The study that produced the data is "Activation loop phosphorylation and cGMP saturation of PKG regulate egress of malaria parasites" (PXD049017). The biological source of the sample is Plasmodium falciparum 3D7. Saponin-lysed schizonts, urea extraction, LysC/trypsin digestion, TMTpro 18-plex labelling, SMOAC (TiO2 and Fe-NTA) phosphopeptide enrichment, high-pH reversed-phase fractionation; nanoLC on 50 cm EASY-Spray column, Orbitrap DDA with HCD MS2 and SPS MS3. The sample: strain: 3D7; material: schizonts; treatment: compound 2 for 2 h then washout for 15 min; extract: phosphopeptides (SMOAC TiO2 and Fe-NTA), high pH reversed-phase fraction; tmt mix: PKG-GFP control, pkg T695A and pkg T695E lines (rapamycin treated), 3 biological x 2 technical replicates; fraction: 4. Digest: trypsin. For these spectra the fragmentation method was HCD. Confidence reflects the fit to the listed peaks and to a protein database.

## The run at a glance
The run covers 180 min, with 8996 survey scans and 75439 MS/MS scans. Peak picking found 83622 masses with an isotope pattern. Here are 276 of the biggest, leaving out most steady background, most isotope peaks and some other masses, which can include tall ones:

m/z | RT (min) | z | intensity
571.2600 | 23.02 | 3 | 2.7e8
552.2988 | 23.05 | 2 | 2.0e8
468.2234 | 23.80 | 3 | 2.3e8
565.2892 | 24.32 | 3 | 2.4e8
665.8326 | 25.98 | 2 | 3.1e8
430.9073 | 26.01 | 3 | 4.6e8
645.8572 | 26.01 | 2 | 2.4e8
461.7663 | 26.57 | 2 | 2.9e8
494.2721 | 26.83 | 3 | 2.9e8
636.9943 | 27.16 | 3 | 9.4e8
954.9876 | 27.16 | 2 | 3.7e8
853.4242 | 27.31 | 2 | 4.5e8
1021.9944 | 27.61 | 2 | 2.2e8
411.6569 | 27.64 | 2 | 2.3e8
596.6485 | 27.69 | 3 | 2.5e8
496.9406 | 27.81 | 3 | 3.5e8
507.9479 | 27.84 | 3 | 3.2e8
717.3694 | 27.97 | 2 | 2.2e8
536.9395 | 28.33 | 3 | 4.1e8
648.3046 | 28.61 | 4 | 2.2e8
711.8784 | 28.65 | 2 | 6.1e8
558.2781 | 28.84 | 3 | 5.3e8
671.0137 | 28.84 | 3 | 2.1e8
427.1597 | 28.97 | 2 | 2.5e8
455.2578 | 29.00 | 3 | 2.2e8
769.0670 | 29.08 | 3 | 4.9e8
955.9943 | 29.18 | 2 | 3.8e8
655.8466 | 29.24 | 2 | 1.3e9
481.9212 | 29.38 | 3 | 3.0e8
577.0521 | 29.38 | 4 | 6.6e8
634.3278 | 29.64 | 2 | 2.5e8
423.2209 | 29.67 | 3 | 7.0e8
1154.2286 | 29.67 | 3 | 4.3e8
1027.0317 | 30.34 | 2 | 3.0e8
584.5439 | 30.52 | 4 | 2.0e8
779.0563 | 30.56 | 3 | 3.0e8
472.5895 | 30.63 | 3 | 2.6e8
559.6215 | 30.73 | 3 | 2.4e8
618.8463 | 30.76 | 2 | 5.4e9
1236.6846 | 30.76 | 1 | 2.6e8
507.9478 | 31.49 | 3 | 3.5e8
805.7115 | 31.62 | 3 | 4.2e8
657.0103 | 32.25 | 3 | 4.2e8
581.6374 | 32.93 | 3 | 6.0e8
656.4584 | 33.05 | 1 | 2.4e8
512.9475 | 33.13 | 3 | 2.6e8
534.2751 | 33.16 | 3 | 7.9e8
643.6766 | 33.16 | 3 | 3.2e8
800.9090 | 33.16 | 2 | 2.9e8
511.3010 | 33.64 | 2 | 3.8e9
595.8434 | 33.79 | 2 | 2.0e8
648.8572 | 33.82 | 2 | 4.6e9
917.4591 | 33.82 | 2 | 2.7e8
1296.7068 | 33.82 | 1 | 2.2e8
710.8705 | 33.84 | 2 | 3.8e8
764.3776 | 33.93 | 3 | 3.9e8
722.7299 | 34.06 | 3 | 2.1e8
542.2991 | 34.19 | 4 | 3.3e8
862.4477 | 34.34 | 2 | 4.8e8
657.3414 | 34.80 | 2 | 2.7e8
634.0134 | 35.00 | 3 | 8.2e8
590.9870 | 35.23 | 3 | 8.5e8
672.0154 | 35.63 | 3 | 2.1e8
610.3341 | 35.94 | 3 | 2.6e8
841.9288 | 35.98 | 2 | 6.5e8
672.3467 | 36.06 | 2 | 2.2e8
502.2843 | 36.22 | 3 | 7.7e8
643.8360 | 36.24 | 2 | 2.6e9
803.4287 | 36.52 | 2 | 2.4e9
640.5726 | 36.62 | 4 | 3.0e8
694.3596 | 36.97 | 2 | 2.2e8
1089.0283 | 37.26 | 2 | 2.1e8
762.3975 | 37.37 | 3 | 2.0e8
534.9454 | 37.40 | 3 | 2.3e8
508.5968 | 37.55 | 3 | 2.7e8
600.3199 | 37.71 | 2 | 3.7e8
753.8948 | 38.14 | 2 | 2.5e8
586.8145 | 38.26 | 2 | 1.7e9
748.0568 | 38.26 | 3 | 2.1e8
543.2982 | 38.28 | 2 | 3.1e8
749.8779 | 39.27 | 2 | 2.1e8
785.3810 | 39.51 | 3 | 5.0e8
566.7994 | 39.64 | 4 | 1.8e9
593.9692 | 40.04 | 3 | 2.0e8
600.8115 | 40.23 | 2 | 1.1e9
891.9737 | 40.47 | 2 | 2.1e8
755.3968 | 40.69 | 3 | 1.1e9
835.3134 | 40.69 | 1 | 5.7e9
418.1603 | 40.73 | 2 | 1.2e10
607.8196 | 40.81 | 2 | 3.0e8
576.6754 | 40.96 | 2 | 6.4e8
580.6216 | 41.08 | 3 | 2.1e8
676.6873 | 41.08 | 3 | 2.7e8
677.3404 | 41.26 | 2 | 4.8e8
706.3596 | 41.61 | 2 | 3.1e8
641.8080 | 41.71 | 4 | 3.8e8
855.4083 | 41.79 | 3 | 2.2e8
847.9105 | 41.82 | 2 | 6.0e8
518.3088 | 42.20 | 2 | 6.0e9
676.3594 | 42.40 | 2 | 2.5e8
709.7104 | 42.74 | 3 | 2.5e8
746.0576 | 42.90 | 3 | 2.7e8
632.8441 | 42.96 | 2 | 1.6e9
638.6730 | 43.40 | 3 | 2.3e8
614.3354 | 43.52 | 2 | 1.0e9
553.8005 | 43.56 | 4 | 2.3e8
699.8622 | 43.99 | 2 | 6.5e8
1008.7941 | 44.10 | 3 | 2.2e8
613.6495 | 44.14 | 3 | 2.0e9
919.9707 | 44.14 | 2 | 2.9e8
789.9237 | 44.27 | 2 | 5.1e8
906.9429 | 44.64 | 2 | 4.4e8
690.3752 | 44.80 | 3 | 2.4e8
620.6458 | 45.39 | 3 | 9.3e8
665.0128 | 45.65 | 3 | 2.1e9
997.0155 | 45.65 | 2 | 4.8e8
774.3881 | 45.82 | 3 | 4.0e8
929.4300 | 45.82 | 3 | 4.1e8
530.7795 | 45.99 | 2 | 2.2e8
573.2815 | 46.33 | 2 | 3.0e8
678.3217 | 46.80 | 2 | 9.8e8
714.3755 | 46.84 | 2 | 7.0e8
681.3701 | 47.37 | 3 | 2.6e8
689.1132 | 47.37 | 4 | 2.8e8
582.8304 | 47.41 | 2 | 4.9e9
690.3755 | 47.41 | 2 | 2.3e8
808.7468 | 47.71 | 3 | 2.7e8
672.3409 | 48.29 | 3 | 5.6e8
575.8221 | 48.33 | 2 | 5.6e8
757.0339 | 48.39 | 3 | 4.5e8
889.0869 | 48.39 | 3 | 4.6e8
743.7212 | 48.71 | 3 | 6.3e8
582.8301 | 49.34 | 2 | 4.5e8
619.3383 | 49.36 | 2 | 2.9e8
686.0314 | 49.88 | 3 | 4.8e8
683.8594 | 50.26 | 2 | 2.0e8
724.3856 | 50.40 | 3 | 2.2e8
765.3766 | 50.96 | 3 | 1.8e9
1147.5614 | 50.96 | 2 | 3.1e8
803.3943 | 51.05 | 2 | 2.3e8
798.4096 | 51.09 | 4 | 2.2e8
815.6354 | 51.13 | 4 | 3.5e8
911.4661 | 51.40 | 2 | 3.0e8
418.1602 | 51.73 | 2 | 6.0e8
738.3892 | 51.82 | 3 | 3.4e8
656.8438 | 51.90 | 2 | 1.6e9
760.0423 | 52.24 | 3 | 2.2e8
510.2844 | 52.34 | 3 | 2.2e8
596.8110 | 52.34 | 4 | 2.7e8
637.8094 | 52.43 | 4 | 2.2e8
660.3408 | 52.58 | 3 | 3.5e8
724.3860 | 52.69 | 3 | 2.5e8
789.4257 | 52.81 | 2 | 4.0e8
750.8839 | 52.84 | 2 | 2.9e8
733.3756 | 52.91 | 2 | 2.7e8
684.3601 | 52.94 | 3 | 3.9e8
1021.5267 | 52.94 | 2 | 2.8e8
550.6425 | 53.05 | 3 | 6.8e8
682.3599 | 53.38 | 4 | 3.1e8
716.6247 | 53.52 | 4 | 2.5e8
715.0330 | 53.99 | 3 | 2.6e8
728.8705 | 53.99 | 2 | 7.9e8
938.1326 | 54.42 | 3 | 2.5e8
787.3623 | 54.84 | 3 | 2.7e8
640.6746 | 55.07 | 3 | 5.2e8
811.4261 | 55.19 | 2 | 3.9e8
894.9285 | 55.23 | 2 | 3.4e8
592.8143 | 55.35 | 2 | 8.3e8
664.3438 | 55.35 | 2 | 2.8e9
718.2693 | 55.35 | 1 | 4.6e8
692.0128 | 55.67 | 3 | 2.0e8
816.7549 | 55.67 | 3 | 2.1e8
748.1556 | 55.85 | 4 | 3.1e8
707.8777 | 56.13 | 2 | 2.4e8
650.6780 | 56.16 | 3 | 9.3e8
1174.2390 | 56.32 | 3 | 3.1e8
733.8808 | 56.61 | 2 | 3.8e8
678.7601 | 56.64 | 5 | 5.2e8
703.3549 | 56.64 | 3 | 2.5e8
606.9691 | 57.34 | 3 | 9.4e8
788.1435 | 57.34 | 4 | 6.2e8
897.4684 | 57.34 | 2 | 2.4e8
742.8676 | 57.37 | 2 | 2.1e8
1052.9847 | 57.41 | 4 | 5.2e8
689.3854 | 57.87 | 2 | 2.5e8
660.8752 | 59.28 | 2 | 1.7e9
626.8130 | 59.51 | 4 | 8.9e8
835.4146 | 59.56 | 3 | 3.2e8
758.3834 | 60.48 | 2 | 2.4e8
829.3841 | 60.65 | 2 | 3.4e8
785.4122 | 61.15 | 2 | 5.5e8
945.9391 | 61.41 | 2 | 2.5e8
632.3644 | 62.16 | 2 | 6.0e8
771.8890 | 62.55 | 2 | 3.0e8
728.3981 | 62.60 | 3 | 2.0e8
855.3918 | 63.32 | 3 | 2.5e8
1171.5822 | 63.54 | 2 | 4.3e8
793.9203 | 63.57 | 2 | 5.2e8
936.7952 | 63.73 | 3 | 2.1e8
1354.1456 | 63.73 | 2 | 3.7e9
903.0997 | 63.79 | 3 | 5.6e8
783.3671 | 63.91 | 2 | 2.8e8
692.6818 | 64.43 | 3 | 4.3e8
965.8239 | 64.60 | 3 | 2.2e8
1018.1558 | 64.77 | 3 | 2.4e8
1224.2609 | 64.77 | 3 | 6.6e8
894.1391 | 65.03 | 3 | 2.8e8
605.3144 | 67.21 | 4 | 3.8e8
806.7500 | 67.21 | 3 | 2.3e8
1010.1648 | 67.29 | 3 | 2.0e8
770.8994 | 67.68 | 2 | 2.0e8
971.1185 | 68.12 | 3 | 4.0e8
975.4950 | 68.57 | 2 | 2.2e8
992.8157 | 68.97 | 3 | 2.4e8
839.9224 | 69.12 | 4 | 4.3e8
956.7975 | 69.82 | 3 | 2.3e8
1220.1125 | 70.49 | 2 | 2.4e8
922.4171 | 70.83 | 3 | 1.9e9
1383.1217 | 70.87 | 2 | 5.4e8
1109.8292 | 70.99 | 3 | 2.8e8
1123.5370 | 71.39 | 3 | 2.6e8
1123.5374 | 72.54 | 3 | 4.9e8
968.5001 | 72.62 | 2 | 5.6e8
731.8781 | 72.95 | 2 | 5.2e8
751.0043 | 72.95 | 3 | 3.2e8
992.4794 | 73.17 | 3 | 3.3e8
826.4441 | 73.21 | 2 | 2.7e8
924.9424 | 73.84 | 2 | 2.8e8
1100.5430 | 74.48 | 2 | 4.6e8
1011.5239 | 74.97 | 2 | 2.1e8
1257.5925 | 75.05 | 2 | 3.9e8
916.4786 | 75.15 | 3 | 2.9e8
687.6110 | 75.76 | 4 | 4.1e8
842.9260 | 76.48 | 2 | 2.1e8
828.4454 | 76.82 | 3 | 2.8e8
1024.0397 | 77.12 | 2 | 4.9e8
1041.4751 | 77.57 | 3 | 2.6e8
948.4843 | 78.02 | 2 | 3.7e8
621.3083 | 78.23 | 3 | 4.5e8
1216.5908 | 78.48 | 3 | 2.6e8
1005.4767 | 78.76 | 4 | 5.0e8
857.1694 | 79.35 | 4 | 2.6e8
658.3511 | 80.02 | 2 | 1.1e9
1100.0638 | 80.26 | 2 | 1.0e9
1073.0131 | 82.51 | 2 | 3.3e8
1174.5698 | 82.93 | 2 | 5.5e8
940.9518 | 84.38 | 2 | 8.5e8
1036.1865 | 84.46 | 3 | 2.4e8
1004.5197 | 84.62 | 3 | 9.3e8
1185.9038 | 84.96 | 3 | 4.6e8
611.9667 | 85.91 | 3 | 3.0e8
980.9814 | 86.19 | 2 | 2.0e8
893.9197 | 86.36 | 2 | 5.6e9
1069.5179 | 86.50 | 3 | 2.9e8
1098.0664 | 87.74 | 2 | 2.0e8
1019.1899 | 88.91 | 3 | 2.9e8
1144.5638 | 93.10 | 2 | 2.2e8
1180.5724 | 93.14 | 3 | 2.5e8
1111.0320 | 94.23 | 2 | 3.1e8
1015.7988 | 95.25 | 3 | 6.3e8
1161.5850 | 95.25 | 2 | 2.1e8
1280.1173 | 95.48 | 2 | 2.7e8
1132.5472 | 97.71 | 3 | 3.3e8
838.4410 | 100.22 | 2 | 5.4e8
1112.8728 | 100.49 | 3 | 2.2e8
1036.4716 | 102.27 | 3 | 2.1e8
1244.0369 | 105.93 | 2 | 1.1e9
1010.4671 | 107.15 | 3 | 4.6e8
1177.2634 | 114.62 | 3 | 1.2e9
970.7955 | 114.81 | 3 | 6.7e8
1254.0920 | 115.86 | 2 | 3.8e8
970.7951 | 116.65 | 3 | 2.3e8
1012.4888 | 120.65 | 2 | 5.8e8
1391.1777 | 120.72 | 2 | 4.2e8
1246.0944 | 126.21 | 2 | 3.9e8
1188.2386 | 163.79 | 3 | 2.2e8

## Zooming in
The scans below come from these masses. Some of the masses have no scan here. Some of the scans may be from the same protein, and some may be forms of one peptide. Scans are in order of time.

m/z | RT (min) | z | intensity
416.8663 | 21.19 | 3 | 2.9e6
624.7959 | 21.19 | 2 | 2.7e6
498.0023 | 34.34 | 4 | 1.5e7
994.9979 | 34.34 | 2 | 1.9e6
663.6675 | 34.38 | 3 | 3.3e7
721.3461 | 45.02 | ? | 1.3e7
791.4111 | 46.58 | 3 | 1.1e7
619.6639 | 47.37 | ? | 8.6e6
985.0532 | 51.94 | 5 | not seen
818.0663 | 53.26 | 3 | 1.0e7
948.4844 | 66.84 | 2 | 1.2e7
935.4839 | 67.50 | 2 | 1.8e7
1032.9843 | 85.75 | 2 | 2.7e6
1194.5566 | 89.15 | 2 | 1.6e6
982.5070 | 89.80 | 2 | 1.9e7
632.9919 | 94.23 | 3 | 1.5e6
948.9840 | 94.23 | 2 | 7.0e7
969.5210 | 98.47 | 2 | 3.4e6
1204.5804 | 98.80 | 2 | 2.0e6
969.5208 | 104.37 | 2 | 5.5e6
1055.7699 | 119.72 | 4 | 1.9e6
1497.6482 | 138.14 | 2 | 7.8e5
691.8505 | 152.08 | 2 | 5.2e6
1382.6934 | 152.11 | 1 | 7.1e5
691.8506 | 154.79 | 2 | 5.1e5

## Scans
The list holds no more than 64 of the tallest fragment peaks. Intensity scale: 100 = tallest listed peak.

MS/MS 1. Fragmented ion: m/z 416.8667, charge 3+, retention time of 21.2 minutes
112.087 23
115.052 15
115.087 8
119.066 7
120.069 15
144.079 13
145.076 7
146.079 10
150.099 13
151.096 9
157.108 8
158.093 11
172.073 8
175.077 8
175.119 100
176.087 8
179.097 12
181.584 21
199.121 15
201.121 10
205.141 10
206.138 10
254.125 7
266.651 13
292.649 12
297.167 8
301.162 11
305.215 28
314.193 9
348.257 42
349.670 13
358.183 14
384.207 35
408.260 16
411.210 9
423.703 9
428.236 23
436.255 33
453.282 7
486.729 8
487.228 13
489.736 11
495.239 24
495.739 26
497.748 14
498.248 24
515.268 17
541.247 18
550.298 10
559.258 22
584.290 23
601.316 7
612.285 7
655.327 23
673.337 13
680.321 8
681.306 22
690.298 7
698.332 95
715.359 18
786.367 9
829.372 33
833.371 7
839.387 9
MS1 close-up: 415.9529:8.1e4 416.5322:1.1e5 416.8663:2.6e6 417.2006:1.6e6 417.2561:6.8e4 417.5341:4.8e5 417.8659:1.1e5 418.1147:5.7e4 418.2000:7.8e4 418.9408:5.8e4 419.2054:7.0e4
Suggested sequence: (tmtpro)-MNS(ph)SNRR (confidence 95%)
Protein: Protein GPR89, putative (PF3D7_1008500, Q8IJV9)
Assignments:
112.087  imm(R-NH3)
157.108  y(1)-H2O
158.093  y(1)-NH3
175.119  y(1)
266.651  y(4)++
301.162  y(5)-H3PO4++
305.215  whole tag
314.193  y(2)-NH3
358.183  y(6)-H3PO4++
384.207  p-H3PO4+++
408.260  a(1)
428.236  y(3)-NH3
436.255  b(1)
515.268  y(4)-NH3
550.298  b(2)
601.316  y(5)-H3PO4
715.359  y(6)-H3PO4

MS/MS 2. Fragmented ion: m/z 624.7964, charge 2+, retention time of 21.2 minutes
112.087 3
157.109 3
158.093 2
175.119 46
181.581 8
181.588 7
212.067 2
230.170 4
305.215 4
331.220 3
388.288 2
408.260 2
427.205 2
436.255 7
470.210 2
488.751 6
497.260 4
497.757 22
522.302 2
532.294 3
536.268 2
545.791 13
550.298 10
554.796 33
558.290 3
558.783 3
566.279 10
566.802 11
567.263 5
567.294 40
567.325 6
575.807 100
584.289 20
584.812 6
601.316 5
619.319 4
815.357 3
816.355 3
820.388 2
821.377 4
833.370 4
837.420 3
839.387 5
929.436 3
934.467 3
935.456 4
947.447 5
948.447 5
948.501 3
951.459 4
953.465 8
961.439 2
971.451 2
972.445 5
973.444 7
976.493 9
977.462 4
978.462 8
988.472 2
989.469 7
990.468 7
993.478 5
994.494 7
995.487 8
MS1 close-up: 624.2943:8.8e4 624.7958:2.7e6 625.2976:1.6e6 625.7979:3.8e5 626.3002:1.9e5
Same neutral mass as scan 1, at another charge and at about the same time. Shared peaks include that scan's b(1), b(2) and y(1).
Suggested sequence: (tmtpro)-MNS(ph)SNRR (confidence 85%); alternatively (tmtpro)-MNSS(ph)NRR (confidence 10%)
Same sequence; the site is what is uncertain.
Protein: Protein GPR89, putative (PF3D7_1008500, Q8IJV9)
Assignments for the leading candidate:
112.087  imm(R-NH3)
157.109  y(1)-H2O
158.093  y(1)-NH3
175.119  y(1)
305.215  whole tag
331.220  y(2)
408.260  a(1)
436.255  b(1)
488.751  b(6)-H3PO4++
522.302  a(2)
532.294  y(4)
550.298  b(2)
575.807  p-H3PO4++
601.316  y(5)-H3PO4
619.319  b(3)-H3PO4
820.388  b(5)-H3PO4
976.493  b(6)-H3PO4

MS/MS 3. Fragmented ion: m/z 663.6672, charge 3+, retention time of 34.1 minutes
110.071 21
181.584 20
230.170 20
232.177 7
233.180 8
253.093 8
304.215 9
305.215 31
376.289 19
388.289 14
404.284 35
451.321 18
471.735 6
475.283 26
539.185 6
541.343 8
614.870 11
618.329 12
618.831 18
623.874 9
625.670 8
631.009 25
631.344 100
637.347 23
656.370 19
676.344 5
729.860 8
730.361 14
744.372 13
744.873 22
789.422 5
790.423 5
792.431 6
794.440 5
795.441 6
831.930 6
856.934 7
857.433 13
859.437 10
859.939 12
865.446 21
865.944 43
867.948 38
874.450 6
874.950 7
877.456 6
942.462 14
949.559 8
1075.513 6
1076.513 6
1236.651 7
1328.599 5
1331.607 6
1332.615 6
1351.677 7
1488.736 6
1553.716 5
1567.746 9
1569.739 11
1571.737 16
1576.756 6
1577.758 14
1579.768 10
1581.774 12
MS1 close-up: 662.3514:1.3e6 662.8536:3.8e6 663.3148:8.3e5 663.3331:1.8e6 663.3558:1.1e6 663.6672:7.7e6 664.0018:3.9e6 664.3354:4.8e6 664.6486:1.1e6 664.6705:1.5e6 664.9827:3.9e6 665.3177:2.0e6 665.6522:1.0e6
Suggested sequence: (tmtpro)-VHDNGDC(cam)LS(ph)RK(tmtpro) (confidence 99%)
Protein: Magnesium transporter (PF3D7_1304200.1, A0A143ZWJ6)
Assignments:
110.071  imm(H)
304.215  y(2)++
305.215  whole tag
376.289  a(1)
404.284  b(1)
451.321  y(1)
471.735  b(6)++
475.283  y(5)-H3PO4++
541.343  b(2)
618.329  y(8)-H3PO4++
618.831  y(8)-H3PO4++ isotope
631.009  p-H3PO4+++
656.370  b(3)
744.372  y(10)-H3PO4++
744.873  y(10)-H3PO4++ isotope
942.462  b(6)
949.559  y(5)-H3PO4

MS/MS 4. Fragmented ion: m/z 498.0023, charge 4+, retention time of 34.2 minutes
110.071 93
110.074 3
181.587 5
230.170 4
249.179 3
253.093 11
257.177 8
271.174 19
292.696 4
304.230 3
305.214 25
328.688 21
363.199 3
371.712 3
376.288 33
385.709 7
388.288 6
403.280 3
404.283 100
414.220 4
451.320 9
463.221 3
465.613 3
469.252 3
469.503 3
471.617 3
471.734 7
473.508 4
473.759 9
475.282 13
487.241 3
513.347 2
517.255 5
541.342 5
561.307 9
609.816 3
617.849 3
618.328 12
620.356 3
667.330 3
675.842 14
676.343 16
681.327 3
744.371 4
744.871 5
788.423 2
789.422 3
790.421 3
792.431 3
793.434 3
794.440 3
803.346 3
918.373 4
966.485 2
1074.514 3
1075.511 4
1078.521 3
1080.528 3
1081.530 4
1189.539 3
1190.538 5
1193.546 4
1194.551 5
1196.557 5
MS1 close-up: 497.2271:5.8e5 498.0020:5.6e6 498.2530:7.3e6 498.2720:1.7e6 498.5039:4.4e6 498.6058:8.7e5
The same neutral mass as scan 3, at another charge and at about the same time. Recurring here: that scan's b(1), b(2), b(6)++ and y(1).
Suggested sequence: (tmtpro)-VHDNGDC(cam)LS(ph)RK(tmtpro) (confidence 99%)
Protein: Magnesium transporter (PF3D7_1304200.1, A0A143ZWJ6)
Assignments:
110.071  imm(H)
253.093  internal HD
271.174  b(2)++
305.214  whole tag
328.688  b(3)++
376.288  a(1)
385.709  b(4)++
404.283  b(1)
414.220  b(5)++
451.320  y(1)
463.221  b(6)-NH3++
471.734  b(6)++
473.508  p-H3PO4++++
473.759  p-H3PO4++++ isotope
475.282  y(5)-H3PO4++
513.347  a(2)
541.342  b(2)
561.307  y(7)-H3PO4++
618.328  y(8)-H3PO4++
675.842  y(9)-H3PO4++
676.343  y(9)-H3PO4++ isotope
744.371  y(10)-H3PO4++
744.871  y(10)-H3PO4++ isotope

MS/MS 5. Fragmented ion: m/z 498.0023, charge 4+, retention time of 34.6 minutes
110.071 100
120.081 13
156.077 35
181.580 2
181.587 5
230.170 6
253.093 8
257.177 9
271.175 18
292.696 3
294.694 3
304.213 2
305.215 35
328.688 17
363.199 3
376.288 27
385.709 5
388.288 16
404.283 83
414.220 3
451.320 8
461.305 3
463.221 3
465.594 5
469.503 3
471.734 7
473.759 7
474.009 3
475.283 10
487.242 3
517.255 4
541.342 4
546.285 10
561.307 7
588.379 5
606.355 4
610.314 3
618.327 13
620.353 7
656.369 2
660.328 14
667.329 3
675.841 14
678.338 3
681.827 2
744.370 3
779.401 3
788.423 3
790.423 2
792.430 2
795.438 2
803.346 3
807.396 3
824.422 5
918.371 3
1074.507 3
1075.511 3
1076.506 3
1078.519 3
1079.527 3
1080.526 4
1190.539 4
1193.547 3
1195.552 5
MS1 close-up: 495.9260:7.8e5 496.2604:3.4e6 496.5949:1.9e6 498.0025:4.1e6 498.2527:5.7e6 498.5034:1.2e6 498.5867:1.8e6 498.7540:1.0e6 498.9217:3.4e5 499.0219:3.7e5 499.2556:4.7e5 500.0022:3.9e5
Same precursor as scan 4 and at about the same time. Recurring here: scan 4's b(1), b(2), b(2)++, b(3)++, b(4)++, b(5)++, b(6)++ and y(1).
Suggested sequence: (tmtpro)-VHDNGDC(cam)LS(ph)RK(tmtpro) (confidence 99%)
Protein: Magnesium transporter (PF3D7_1304200.1, A0A143ZWJ6)
Assignments:
110.071  imm(H)
253.093  internal HD
271.175  b(2)++
304.213  y(2)++
305.215  whole tag
328.688  b(3)++
376.288  a(1)
385.709  b(4)++
404.283  b(1)
414.220  b(5)++
451.320  y(1)
463.221  b(6)-NH3++
471.734  b(6)++
475.283  y(5)-H3PO4++
541.342  b(2)
561.307  y(7)-H3PO4++
618.327  y(8)-H3PO4++
656.369  b(3)
675.841  y(9)-H3PO4++
744.370  y(10)-H3PO4++

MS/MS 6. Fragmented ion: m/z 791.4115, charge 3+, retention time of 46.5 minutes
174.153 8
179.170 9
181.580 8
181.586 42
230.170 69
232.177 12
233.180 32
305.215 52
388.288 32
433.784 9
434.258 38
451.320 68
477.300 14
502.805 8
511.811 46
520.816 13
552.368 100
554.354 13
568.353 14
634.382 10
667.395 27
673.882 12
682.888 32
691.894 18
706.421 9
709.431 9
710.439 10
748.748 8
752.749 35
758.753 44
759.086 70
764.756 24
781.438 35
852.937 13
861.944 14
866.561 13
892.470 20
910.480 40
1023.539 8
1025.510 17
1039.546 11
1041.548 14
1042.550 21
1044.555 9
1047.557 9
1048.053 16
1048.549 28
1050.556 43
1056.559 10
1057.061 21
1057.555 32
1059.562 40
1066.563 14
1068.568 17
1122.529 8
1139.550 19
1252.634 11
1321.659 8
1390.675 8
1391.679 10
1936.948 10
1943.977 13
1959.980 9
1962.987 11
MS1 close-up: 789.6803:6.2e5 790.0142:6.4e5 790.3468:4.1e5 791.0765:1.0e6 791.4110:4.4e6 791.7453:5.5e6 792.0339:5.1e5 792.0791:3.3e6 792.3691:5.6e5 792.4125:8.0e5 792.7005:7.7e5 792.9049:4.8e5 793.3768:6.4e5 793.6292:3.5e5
Suggested sequence: (tmtpro)-EK(tmtpro)SS(ph)INDENDTK(tmtpro) (confidence 98%)
Protein: Magnesium transporter (PF3D7_1304200.1, A0A143ZWJ6)
Assignments:
305.215  whole tag
433.784  b(2)++
434.258  b(1)
451.320  y(1)
477.300  b(3)++
511.811  b(4)-H3PO4++
552.368  y(2)
568.353  b(5)-H3PO4++
667.395  y(3)
682.888  b(7)-H3PO4++
758.753  p-H3PO4+++
759.086  p-H3PO4+++ isotope
781.438  y(4)
861.944  b(10)-H3PO4++
866.561  b(2)
892.470  y(5)-H2O
910.480  y(5)
1025.510  y(6)
1122.529  y(7)-NH3
1139.550  y(7)
1252.634  y(8)
1321.659  y(9)-H3PO4

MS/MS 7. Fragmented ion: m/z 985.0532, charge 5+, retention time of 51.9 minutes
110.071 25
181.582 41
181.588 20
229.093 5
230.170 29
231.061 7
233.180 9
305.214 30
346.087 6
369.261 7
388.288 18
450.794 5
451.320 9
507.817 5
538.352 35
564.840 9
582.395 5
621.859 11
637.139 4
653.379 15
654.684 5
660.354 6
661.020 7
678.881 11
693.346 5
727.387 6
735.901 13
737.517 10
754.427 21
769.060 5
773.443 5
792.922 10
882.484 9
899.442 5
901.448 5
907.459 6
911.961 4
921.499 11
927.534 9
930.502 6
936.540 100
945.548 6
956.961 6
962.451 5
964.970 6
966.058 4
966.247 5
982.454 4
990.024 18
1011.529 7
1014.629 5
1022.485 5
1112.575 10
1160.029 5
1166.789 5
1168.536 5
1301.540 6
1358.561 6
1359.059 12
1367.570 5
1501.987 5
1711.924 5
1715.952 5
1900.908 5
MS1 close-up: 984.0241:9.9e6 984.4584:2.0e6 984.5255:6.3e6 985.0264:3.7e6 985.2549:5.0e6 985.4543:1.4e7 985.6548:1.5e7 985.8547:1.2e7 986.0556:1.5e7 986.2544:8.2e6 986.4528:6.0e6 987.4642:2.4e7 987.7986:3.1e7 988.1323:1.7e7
Suggested sequence: not identified

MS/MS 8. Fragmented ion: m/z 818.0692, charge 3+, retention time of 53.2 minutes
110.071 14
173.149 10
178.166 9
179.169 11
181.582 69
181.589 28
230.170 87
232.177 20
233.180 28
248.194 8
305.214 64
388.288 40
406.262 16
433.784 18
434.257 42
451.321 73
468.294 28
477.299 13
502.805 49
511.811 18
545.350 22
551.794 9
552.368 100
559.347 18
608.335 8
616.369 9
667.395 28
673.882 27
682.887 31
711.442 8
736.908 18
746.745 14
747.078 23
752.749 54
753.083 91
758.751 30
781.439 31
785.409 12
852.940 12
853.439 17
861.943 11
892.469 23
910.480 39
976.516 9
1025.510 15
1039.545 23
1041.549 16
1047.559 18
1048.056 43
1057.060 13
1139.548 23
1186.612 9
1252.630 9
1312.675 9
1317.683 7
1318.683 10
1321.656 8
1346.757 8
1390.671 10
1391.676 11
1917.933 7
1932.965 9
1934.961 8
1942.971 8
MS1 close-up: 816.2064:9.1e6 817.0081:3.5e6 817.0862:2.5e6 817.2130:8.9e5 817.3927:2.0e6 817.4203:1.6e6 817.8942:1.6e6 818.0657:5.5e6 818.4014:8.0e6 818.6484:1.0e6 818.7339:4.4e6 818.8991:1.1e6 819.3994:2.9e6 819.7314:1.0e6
Relative to scan 6, this peptide measures about 79.97 Da heavier. The peaks in common include that scan's y(1), y(2), y(3), y(4), y(5), y(6), y(7) and y(8).
Suggested sequence: (tmtpro)-EK(tmtpro)S(ph)S(ph)INDENDTK(tmtpro) (confidence 99%)
Protein: Magnesium transporter (PF3D7_1304200.1, A0A143ZWJ6)
Assignments:
305.214  whole tag
406.262  a(1)
433.784  b(2)++
434.257  b(1)
451.321  y(1)
468.294  b(3)-H3PO4++
551.794  b(4)-H3PO4++
552.368  y(2)
608.335  b(5)-H3PO4++
667.395  y(3)
781.439  y(4)
785.409  p-H3PO4+++
892.469  y(5)-H2O
910.480  y(5)
1025.510  y(6)
1139.548  y(7)
1252.630  y(8)
1321.656  y(9)-H3PO4

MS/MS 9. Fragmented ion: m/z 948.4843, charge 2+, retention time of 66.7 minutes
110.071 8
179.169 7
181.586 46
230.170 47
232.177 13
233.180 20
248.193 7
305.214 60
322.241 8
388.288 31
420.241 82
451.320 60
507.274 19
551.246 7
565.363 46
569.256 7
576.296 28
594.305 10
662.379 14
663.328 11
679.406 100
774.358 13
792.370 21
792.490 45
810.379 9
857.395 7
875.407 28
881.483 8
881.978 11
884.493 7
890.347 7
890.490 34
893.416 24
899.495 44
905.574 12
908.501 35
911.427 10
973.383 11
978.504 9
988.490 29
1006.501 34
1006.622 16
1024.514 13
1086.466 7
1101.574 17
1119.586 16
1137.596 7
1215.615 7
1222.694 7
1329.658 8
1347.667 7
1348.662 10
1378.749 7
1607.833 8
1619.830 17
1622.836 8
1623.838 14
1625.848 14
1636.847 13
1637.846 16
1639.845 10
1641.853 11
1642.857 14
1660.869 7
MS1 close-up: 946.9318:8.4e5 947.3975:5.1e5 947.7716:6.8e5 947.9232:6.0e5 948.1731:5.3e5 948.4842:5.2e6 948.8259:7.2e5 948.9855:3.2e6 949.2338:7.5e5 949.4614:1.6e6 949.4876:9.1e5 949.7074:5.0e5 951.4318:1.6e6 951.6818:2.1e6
Suggested sequence: (tmtpro)-DSSS(ph)ETLINNK(tmtpro) (confidence 55%); alternatively (tmtpro)-DSS(ph)SETLINNK(tmtpro) (confidence 45%)
Same sequence; the site is what is uncertain.
Protein: CPSF (Cleavage and polyadenylation specific factor), subunit A, putative (PF3D7_0317700, O77380)
Assignments for the leading candidate:
305.214  whole tag
420.241  b(1)
451.320  y(1)
507.274  b(2)
565.363  y(2)
576.296  b(3)-H2O
594.305  b(3)
662.379  y(3)-NH3
663.328  b(4)-H3PO4
679.406  y(3)
792.370  b(5)-H3PO4
792.490  y(4)
890.347  b(5)
893.416  b(6)-H3PO4
899.495  p-H3PO4++
905.574  y(5)
973.383  b(6)-H2O
1006.501  b(7)-H3PO4
1006.622  y(6)
1086.466  b(7)-H2O
1119.586  b(8)-H3PO4
1347.667  b(10)-H3PO4
1348.662  b(10)-H3PO4 isotope
1378.749  y(10)-H3PO4

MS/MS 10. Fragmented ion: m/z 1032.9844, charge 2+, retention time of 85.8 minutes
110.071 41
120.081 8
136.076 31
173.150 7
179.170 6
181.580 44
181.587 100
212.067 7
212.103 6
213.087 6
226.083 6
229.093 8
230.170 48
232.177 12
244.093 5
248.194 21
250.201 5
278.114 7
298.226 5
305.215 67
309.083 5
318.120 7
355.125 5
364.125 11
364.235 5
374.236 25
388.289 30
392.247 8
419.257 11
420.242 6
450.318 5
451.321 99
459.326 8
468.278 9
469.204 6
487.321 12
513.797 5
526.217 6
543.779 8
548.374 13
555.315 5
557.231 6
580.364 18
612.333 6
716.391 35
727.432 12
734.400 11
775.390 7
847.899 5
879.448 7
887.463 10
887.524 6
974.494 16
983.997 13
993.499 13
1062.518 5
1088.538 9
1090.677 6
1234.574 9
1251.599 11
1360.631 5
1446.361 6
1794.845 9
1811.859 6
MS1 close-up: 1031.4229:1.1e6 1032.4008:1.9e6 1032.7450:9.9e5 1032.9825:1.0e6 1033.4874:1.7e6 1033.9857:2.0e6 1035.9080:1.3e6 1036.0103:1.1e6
Suggested sequence: (tmtpro)-S(ph)LNDYNSC(cam)FEK(tmtpro) (confidence 99%)
Protein: Uncharacterized protein (PF3D7_1217500, Q8I5N3)
Assignments:
120.081  imm(F)
136.076  imm(Y)
305.215  whole tag
451.321  y(1)
487.321  b(2)-H3PO4
580.364  y(2)
716.391  b(4)-H3PO4
727.432  y(3)
879.448  b(5)-H3PO4
887.463  y(4)
974.494  y(5)
983.997  p-H3PO4++
993.499  b(6)-H3PO4
1088.538  y(6)
1234.574  y(7)-NH3
1251.599  y(7)

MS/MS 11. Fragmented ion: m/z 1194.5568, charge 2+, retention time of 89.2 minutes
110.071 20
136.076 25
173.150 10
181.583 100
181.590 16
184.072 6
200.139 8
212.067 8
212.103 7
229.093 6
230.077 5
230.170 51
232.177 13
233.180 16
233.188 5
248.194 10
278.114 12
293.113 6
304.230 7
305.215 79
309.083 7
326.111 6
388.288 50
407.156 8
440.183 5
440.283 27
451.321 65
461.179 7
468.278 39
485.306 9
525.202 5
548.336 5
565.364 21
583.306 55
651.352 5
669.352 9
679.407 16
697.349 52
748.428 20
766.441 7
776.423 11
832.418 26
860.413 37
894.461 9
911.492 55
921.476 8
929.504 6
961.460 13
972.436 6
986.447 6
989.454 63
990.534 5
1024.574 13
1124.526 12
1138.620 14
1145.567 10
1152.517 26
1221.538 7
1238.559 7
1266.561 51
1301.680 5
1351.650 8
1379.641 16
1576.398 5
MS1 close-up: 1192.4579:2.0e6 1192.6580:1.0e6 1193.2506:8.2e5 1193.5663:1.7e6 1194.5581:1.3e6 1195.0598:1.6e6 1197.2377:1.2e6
Suggested sequence: (tmtpro)-YDNYEYNIYS(ph)NNK(tmtpro) (confidence 99%)
Protein: CPSF (Cleavage and polyadenylation specific factor), subunit A, putative (PF3D7_0317700, O77380)
Assignments:
136.076  imm(Y)
229.093  internal NN
230.077  internal DN
278.114  internal NY
293.113  internal YE
305.215  whole tag
407.156  internal NYE
440.283  a(1)
451.321  y(1)
468.278  b(1)
548.336  y(2)-NH3
565.364  y(2)
583.306  b(2)
651.352  y(8)-H3PO4++
669.352  a(3)
679.407  y(3)
697.349  b(3)
748.428  y(4)-H3PO4
832.418  a(4)
860.413  b(4)
911.492  y(5)-H3PO4
961.460  a(5)
972.436  b(5)-NH3
989.454  b(5)
1024.574  y(6)-H3PO4
1124.526  a(6)
1138.620  y(7)-H3PO4
1145.567  p-H3PO4++
1152.517  b(6)
1238.559  a(7)
1266.561  b(7)
1301.680  y(8)-H3PO4
1351.650  a(8)
1379.641  b(8)

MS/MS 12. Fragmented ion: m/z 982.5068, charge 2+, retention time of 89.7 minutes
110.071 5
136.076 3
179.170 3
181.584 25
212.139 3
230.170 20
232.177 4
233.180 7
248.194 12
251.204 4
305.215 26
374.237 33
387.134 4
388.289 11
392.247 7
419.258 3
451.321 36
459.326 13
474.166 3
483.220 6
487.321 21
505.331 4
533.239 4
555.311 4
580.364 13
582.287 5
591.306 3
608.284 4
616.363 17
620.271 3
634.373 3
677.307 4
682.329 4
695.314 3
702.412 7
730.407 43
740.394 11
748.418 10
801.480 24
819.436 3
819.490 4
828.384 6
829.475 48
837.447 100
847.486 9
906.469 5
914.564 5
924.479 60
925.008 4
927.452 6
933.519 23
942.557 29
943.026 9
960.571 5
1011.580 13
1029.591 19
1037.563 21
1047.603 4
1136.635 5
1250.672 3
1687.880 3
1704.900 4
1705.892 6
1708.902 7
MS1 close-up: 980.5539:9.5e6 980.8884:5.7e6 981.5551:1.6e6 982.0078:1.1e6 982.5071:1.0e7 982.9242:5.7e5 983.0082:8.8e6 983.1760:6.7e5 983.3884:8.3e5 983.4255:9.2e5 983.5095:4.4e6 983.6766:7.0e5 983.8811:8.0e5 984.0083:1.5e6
Suggested sequence: (tmtpro)-S(ph)IENVISPC(cam)EK(tmtpro) (confidence 99%)
Protein: Dihydrouridine synthase, putative (PF3D7_0918800, Q8I2W5)
Assignments:
305.215  whole tag
387.134  internal PC(cam)E
451.321  y(1)
474.166  internal SPC(cam)E
487.321  b(2)-H3PO4
580.364  y(2)
616.363  b(3)-H3PO4
730.407  b(4)-H3PO4
740.394  y(3)
819.436  y(4)-H2O
828.384  b(4)
829.475  b(5)-H3PO4
837.447  y(4)
906.469  y(5)-H2O
924.479  y(5)
927.452  b(5)
933.519  p-H3PO4++
942.557  b(6)-H3PO4
1029.591  b(7)-H3PO4
1037.563  y(6)
1136.635  y(7)
1250.672  y(8)

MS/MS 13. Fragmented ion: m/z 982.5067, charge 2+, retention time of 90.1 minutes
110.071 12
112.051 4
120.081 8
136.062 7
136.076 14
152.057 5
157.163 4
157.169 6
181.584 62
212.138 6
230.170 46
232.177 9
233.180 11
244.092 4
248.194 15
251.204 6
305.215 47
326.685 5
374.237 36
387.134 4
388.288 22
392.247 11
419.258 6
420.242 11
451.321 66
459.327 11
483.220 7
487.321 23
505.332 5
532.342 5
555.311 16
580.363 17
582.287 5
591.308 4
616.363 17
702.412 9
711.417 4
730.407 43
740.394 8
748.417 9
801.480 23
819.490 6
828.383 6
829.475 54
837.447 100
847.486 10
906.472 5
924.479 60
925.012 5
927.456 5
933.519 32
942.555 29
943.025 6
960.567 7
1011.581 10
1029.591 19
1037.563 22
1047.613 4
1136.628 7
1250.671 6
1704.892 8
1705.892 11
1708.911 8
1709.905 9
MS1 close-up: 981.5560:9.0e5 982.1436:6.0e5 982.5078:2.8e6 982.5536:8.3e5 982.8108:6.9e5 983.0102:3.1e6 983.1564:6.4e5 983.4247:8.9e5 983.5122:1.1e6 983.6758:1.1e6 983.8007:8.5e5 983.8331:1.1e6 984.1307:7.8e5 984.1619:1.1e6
The same precursor as scan 12 and at about the same time. Shared peaks include that scan's y(1), y(2), y(3), y(4), y(5), y(6), y(7) and y(8).
Suggested sequence: (tmtpro)-S(ph)IENVISPC(cam)EK(tmtpro) (confidence 99%)
Protein: Dihydrouridine synthase, putative (PF3D7_0918800, Q8I2W5)
Assignments:
244.092  internal EN
305.215  whole tag
387.134  internal PC(cam)E
451.321  y(1)
487.321  b(2)-H3PO4
580.363  y(2)
616.363  b(3)-H3PO4
730.407  b(4)-H3PO4
740.394  y(3)
828.383  b(4)
829.475  b(5)-H3PO4
837.447  y(4)
906.472  y(5)-H2O
924.479  y(5)
927.456  b(5)
933.519  p-H3PO4++
942.555  b(6)-H3PO4
1029.591  b(7)-H3PO4
1037.563  y(6)
1136.628  y(7)
1250.671  y(8)

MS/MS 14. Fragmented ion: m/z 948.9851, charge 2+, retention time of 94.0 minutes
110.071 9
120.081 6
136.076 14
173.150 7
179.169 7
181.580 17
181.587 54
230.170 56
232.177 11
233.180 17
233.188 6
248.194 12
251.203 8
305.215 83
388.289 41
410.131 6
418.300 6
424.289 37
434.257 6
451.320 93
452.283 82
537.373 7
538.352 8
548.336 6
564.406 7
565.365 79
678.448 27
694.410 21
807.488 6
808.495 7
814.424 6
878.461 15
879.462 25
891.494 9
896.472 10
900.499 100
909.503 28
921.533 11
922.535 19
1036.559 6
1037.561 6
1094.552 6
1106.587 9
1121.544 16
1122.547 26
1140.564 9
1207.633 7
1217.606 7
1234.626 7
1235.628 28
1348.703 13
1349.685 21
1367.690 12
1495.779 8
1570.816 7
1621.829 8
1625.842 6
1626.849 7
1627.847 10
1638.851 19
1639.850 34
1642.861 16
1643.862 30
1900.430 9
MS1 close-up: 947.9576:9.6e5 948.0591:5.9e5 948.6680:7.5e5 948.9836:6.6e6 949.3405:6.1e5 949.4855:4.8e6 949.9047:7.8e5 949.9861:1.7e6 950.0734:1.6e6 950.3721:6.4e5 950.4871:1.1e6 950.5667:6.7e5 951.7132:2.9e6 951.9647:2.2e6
Suggested sequence: (tmtpro)-FLES(ph)DNEINK(tmtpro) (confidence 99%)
Protein: CPSF (Cleavage and polyadenylation specific factor), subunit A, putative (PF3D7_0317700, O77380)
Assignments:
120.081  imm(F)
305.215  whole tag
410.131  internal LES(ph)
424.289  a(1)
451.320  y(1)
452.283  b(1)
537.373  a(2)
548.336  y(2)-NH3
565.365  b(2)
678.448  y(3)
694.410  b(3)
807.488  y(4)
878.461  b(5)-H3PO4
921.533  y(5)
1036.559  y(6)
1037.561  y(6) isotope
1121.544  b(7)-H3PO4
1234.626  b(8)-H3PO4

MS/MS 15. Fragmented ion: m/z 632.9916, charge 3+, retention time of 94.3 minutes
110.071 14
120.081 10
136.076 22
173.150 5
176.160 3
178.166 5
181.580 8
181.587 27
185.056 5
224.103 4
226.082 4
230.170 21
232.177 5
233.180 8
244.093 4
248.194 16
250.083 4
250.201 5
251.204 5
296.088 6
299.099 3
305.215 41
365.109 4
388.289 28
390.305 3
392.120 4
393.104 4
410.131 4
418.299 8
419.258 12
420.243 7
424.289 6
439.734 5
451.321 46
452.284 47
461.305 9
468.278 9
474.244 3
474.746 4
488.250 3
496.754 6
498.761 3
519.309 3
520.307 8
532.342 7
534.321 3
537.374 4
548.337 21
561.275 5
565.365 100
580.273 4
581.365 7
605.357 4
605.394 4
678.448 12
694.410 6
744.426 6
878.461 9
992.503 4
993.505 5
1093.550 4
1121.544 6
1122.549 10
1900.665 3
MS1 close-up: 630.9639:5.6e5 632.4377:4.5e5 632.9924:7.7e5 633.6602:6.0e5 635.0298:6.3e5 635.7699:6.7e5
Same neutral mass as scan 14, at another charge and at about the same time. Shared peaks include that scan's b(1), b(2), b(3), y(1) and y(3).
Suggested sequence: (tmtpro)-FLES(ph)DNEINK(tmtpro) (confidence 99%)
Protein: CPSF (Cleavage and polyadenylation specific factor), subunit A, putative (PF3D7_0317700, O77380)
Assignments:
120.081  imm(F)
226.082  internal NE-H2O
244.093  internal NE
305.215  whole tag
392.120  internal LES(ph)-H2O
410.131  internal LES(ph)
424.289  a(1)
451.321  y(1)
452.284  b(1)
537.374  a(2)
548.337  y(2)-NH3
565.365  b(2)
678.448  y(3)
694.410  b(3)
878.461  b(5)-H3PO4
992.503  b(6)-H3PO4
993.505  b(6)-H3PO4 isotope
1121.544  b(7)-H3PO4

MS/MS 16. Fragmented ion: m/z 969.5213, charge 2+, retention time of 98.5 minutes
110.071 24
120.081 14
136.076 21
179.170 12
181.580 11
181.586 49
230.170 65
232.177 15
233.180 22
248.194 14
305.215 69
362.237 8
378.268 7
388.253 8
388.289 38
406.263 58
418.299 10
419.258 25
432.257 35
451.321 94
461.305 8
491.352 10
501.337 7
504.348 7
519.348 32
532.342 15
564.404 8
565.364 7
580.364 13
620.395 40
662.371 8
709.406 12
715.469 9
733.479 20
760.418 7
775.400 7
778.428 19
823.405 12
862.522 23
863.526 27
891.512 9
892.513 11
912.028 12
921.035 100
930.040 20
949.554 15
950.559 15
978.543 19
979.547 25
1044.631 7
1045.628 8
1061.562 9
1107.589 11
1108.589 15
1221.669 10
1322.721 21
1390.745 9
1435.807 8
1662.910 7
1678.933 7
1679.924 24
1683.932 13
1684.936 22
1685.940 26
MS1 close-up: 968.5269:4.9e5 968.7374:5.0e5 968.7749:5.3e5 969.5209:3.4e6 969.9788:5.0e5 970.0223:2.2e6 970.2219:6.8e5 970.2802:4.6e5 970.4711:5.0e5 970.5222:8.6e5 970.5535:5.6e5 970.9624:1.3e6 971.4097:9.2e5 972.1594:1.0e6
Suggested sequence: (tmtpro)-TITLESLS(ph)EEK(tmtpro) (confidence 99%)
Protein: Uncharacterized protein (PF3D7_1217500, Q8I5N3)
Assignments:
305.215  whole tag
378.268  a(1)
406.263  b(1)
451.321  y(1)
491.352  a(2)
501.337  b(2)-H2O
519.348  b(2)
580.364  y(2)
620.395  b(3)
709.406  y(3)
715.469  b(4)-H2O
733.479  b(4)
778.428  y(4)-H3PO4
862.522  b(5)
891.512  y(5)-H3PO4
949.554  b(6)
950.559  b(6) isotope
978.543  y(6)-H3PO4
1044.631  b(7)-H2O
1045.628  b(7)-H2O isotope
1107.589  y(7)-H3PO4

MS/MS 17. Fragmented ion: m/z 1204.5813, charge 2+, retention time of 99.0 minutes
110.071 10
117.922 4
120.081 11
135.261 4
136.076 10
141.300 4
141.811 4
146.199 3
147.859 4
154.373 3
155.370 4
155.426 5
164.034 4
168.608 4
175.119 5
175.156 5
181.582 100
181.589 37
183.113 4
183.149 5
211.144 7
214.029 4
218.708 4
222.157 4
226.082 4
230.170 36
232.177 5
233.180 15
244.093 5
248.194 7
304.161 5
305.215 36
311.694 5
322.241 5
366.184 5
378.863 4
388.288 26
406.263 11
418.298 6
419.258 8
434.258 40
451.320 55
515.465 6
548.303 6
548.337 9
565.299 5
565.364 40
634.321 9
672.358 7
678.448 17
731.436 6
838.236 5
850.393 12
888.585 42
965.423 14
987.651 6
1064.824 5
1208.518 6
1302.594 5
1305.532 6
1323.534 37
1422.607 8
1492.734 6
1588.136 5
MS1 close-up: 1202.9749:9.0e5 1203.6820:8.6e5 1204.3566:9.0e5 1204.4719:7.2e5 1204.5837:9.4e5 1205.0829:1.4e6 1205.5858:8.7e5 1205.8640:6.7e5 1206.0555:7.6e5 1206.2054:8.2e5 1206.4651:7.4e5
Suggested sequence: (tmtpro)-EMS(ph)TDDQDDVPLINK(tmtpro) (confidence 70%); alternatively (tmtpro)-EMST(ph)DDQDDVPLINK(tmtpro) (confidence 30%)
Same sequence; the site is what is uncertain.
Protein: CPSF (Cleavage and polyadenylation specific factor), subunit A, putative (PF3D7_0317700, O77380)
Assignments for the leading candidate:
305.215  whole tag
406.263  a(1)
434.258  b(1)
451.320  y(1)
548.337  y(2)-NH3
565.299  b(2)
565.364  y(2)
634.321  b(3)-H3PO4
678.448  y(3)
850.393  b(5)-H3PO4
888.585  y(5)
965.423  b(6)-H3PO4
987.651  y(6)
1208.518  b(8)-H3PO4
1323.534  b(9)-H3PO4
1422.607  b(10)-H3PO4

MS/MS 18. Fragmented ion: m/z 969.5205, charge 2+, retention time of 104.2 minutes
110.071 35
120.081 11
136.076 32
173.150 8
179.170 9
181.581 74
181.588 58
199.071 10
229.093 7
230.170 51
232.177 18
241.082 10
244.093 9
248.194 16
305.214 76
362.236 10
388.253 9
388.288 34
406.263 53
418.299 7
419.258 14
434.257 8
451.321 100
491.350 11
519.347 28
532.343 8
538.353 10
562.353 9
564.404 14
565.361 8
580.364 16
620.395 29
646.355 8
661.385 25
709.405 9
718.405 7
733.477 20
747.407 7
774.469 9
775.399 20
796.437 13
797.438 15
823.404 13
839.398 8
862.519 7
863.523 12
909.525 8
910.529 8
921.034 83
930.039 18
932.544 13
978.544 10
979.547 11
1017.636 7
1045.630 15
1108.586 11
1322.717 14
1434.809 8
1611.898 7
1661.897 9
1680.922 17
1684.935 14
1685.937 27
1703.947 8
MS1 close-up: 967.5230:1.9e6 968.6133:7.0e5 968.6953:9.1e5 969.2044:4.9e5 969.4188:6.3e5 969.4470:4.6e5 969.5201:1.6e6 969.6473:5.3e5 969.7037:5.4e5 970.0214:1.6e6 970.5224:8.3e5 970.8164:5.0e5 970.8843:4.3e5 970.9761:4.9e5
The same precursor as scan 16, but 6 min later. A modification may sit on another residue here, which would move the fragments between the two sites. Shared peaks include that scan's b(1), b(2), b(3), b(4), b(5), y(1), y(2) and y(3).
Suggested sequence: (tmtpro)-TITLES(ph)LSEEK(tmtpro) (confidence 99%)
Protein: Uncharacterized protein (PF3D7_1217500, Q8I5N3)
Assignments:
305.214  whole tag
406.263  b(1)
451.321  y(1)
491.350  a(2)
519.347  b(2)
562.353  y(2)-H2O
580.364  y(2)
620.395  b(3)
709.405  y(3)
733.477  b(4)
796.437  y(4)
862.519  b(5)
909.525  y(5)
910.529  y(5) isotope
978.544  y(6)-H3PO4
979.547  y(6)-H3PO4 isotope
1434.809  y(10)-H3PO4

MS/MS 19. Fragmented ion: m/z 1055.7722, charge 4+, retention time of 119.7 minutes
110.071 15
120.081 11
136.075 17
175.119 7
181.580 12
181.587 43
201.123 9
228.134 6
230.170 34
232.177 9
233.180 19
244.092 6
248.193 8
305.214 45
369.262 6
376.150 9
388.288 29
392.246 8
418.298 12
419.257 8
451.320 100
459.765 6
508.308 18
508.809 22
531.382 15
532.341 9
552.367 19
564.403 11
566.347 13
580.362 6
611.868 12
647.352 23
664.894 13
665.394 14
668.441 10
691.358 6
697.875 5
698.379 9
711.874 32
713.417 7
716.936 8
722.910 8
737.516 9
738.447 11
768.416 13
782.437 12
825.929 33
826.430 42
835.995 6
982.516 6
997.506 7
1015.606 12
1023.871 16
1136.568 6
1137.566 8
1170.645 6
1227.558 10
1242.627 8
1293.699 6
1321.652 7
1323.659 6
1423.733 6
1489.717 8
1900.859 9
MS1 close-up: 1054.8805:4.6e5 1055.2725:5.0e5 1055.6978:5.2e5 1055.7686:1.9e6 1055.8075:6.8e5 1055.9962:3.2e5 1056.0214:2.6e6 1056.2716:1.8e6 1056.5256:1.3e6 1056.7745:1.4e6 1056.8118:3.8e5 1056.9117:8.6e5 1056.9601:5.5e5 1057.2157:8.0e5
Suggested sequence: (tmtpro)-K(tmtpro)YDYDEIDLNDDDDDIIDNK(tmtpro)S(ph)FDK(tmtpro) (confidence 90%)
Protein: Magnesium transporter (PF3D7_1304200.1, A0A143ZWJ6)
Assignments:
120.081  imm(F)
136.075  imm(Y)
305.214  whole tag
369.262  b(1)++
451.320  y(1)
508.308  b(3)++
508.809  b(3)++ isotope
566.347  y(2)
647.352  b(5)++
664.894  y(6)-H3PO4++
665.394  y(6)-H3PO4++ isotope
711.874  b(6)++
713.417  y(3)
737.516  b(1)
768.416  b(7)++
782.437  y(4)-H3PO4
825.929  b(8)++
826.430  b(8)++ isotope
1015.606  b(3)
1293.699  b(5)

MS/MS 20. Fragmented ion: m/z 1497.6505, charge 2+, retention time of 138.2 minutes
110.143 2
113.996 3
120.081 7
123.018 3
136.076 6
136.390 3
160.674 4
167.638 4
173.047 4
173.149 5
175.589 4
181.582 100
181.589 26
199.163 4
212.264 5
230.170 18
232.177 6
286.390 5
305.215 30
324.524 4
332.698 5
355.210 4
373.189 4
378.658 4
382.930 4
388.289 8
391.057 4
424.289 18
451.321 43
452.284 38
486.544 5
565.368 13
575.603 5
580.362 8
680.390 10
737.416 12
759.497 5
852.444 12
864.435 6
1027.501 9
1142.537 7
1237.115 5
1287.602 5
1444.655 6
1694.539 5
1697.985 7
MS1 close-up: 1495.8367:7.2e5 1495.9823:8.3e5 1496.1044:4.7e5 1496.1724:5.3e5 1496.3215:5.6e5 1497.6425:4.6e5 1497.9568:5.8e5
Suggested sequence: (tmtpro)-FLGDDNSEFDFYDYS(ph)DNDK(tmtpro) (confidence 99%)
Protein: CPSF (Cleavage and polyadenylation specific factor), subunit A, putative (PF3D7_0317700, O77380)
Assignments:
120.081  imm(F)
136.076  imm(Y)
305.215  whole tag
424.289  a(1)
451.321  y(1)
452.284  b(1)
565.368  b(2)
680.390  y(3)
737.416  b(4)
852.444  b(5)
864.435  y(5)-H3PO4
1027.501  y(6)-H3PO4
1142.537  y(7)-H3PO4
1444.655  b(10)

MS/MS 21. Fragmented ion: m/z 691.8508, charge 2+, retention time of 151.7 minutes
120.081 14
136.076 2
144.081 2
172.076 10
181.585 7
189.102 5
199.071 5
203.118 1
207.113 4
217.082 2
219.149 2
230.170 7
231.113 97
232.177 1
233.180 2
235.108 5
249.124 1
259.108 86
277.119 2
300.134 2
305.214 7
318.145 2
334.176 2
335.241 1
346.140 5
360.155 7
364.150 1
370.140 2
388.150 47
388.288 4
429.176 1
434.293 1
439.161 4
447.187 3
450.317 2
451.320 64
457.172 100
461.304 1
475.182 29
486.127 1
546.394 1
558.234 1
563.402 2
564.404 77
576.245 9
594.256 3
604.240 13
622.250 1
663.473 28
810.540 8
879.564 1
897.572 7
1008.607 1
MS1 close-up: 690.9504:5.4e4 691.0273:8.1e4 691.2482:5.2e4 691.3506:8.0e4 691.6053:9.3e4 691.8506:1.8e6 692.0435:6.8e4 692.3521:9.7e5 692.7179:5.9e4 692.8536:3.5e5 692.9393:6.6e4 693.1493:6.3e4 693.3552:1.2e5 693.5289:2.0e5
Suggested sequence: (ac)-S(ph)FESFVLK(tmtpro) (confidence 99%)
Protein: Magnesium transporter (PF3D7_1304200.1, A0A143ZWJ6)
Assignments:
120.081  imm(F)
199.071  internal ES-H2O
207.113  internal SF-CO
217.082  internal ES
235.108  internal SF
249.124  internal FE-CO
259.108  b(2)-H3PO4
277.119  internal FE
305.214  whole tag
334.176  internal SFV
346.140  internal FES-H2O
364.150  internal FES
388.150  b(3)-H3PO4
434.293  y(1)-NH3
451.320  y(1)
475.182  b(4)-H3PO4
486.127  b(3)
546.394  y(2)-H2O
564.404  y(2)
622.250  b(5)-H3PO4
663.473  y(3)
810.540  y(4)
879.564  y(5)-H2O
897.572  y(5)
1008.607  y(6)-H2O

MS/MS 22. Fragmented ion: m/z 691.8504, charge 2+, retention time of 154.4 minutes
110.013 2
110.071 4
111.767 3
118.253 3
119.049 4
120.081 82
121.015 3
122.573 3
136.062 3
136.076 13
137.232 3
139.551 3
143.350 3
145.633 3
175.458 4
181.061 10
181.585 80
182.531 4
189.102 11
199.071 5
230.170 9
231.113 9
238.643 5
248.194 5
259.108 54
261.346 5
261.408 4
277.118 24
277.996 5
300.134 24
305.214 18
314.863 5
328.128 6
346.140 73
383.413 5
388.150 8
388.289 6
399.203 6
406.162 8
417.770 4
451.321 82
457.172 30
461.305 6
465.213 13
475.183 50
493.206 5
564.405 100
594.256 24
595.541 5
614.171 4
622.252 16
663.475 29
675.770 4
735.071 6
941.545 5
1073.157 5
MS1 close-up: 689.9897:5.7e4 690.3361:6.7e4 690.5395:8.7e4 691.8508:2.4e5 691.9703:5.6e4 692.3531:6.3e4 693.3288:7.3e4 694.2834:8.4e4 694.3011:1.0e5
The same precursor as scan 21, but 3 min later. A modification may sit on another residue here, which would move the fragments between the two sites. The peaks in common include that scan's y(1), y(2) and y(3).
Suggested sequence: (ac)-SFES(ph)FVLK(tmtpro) (confidence 99%)
Protein: Magnesium transporter (PF3D7_1304200.1, A0A143ZWJ6)
Assignments:
120.081  imm(F)
259.108  b(2)-H2O
277.118  b(2)
305.214  whole tag
388.150  b(3)-H2O
406.162  b(3)
451.321  y(1)
475.183  b(4)-H3PO4
564.405  y(2)
622.252  b(5)-H3PO4
663.475  y(3)

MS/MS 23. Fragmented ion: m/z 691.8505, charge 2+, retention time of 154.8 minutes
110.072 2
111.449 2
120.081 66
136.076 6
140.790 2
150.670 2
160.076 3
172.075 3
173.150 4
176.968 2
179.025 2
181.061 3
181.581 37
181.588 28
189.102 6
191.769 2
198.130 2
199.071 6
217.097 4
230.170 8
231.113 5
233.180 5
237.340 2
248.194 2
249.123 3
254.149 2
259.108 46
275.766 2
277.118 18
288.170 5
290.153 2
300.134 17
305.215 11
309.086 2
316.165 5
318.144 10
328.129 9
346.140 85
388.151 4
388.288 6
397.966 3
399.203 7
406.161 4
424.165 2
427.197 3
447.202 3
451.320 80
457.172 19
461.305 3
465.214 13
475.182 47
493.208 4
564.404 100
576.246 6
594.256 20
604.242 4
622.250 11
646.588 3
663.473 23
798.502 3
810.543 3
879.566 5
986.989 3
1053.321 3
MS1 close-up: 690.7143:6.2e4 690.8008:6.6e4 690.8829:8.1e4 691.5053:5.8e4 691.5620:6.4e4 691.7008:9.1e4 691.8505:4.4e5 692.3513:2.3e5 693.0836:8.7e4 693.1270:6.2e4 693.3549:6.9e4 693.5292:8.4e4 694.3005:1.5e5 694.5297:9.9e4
Same precursor as scan 22 and at about the same time. Recurring here: that scan's b(2), b(3), y(1), y(2) and y(3).
Suggested sequence: (ac)-SFES(ph)FVLK(tmtpro) (confidence 99%)
Protein: Magnesium transporter (PF3D7_1304200.1, A0A143ZWJ6)
Assignments:
120.081  imm(F)
249.123  a(2)
259.108  b(2)-H2O
277.118  b(2)
305.215  whole tag
388.151  b(3)-H2O
406.161  b(3)
451.320  y(1)
475.182  b(4)-H3PO4
564.404  y(2)
622.250  b(5)-H3PO4
663.473  y(3)
810.543  y(4)
879.566  y(5)-H3PO4

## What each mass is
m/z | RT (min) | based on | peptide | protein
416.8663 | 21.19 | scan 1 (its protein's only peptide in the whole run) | (tmtpro)-MNS(ph)SNRR | Protein GPR89, putative (Q8IJV9) (rests on one peptide)
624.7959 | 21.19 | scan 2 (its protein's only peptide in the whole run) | (tmtpro)-MNS(ph)SNRR (site uncertain) | Protein GPR89, putative (Q8IJV9) (rests on one peptide)
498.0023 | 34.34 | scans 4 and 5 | (tmtpro)-VHDNGDC(cam)LS(ph)RK(tmtpro) | Magnesium transporter (A0A143ZWJ6)
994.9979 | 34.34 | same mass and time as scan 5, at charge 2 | (tmtpro)-VHDNGDC(cam)LS(ph)RK(tmtpro) | Magnesium transporter (A0A143ZWJ6)
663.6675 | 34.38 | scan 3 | (tmtpro)-VHDNGDC(cam)LS(ph)RK(tmtpro) | Magnesium transporter (A0A143ZWJ6)
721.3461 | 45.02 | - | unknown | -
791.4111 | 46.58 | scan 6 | (tmtpro)-EK(tmtpro)SS(ph)INDENDTK(tmtpro) | Magnesium transporter (A0A143ZWJ6)
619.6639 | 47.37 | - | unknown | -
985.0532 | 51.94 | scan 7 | unknown | -
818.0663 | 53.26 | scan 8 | (tmtpro)-EK(tmtpro)S(ph)S(ph)INDENDTK(tmtpro) | Magnesium transporter (A0A143ZWJ6)
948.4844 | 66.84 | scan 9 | (tmtpro)-DSSS(ph)ETLINNK(tmtpro) (site uncertain) | CPSF (Cleavage and polyadenylation specific factor), subunit A, putative (O77380)
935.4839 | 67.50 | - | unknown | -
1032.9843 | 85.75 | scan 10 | (tmtpro)-S(ph)LNDYNSC(cam)FEK(tmtpro) | Uncharacterized protein (Q8I5N3)
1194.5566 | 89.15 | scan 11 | (tmtpro)-YDNYEYNIYS(ph)NNK(tmtpro) | CPSF (Cleavage and polyadenylation specific factor), subunit A, putative (O77380)
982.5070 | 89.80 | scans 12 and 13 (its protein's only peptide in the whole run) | (tmtpro)-S(ph)IENVISPC(cam)EK(tmtpro) | Dihydrouridine synthase, putative (Q8I2W5) (rests on one peptide)
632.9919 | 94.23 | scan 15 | (tmtpro)-FLES(ph)DNEINK(tmtpro) | CPSF (Cleavage and polyadenylation specific factor), subunit A, putative (O77380)
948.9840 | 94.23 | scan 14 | (tmtpro)-FLES(ph)DNEINK(tmtpro) | CPSF (Cleavage and polyadenylation specific factor), subunit A, putative (O77380)
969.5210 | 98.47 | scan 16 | (tmtpro)-TITLESLS(ph)EEK(tmtpro) | Uncharacterized protein (Q8I5N3)
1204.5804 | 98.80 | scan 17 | (tmtpro)-EMS(ph)TDDQDDVPLINK(tmtpro) (site uncertain) | CPSF (Cleavage and polyadenylation specific factor), subunit A, putative (O77380)
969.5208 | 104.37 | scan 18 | (tmtpro)-TITLES(ph)LSEEK(tmtpro) | Uncharacterized protein (Q8I5N3)
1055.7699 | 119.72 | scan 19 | (tmtpro)-K(tmtpro)YDYDEIDLNDDDDDIIDNK(tmtpro)S(ph)FDK(tmtpro) | Magnesium transporter (A0A143ZWJ6)
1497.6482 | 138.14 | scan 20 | (tmtpro)-FLGDDNSEFDFYDYS(ph)DNDK(tmtpro) | CPSF (Cleavage and polyadenylation specific factor), subunit A, putative (O77380)
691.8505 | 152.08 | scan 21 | (ac)-S(ph)FESFVLK(tmtpro) | Magnesium transporter (A0A143ZWJ6)
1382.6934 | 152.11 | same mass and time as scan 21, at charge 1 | (ac)-S(ph)FESFVLK(tmtpro) | Magnesium transporter (A0A143ZWJ6)
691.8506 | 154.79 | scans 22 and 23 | (ac)-SFES(ph)FVLK(tmtpro) | Magnesium transporter (A0A143ZWJ6)

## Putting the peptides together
- Scans 3, 4, 5, 6, 8, 19, 21, 22 and 23: 4 peptides of Magnesium transporter (PF3D7_1304200.1, A0A143ZWJ6). These scans cover residues 2-9, 18-41, 59-69 and 82-93 of its 468 residues.
- Scans 9, 11, 14, 15, 17 and 20: 5 peptides of CPSF (Cleavage and polyadenylation specific factor), subunit A, putative (PF3D7_0317700, O77380). These scans cover residues 321-335, 500-518, 570-582, 1212-1222 and 1737-1746 of its 2870 residues.
- Scans 10, 16 and 18: 2 peptides of Uncharacterized protein (PF3D7_1217500, Q8I5N3). These scans cover residues 2-12 and 134-144 of its 214 residues.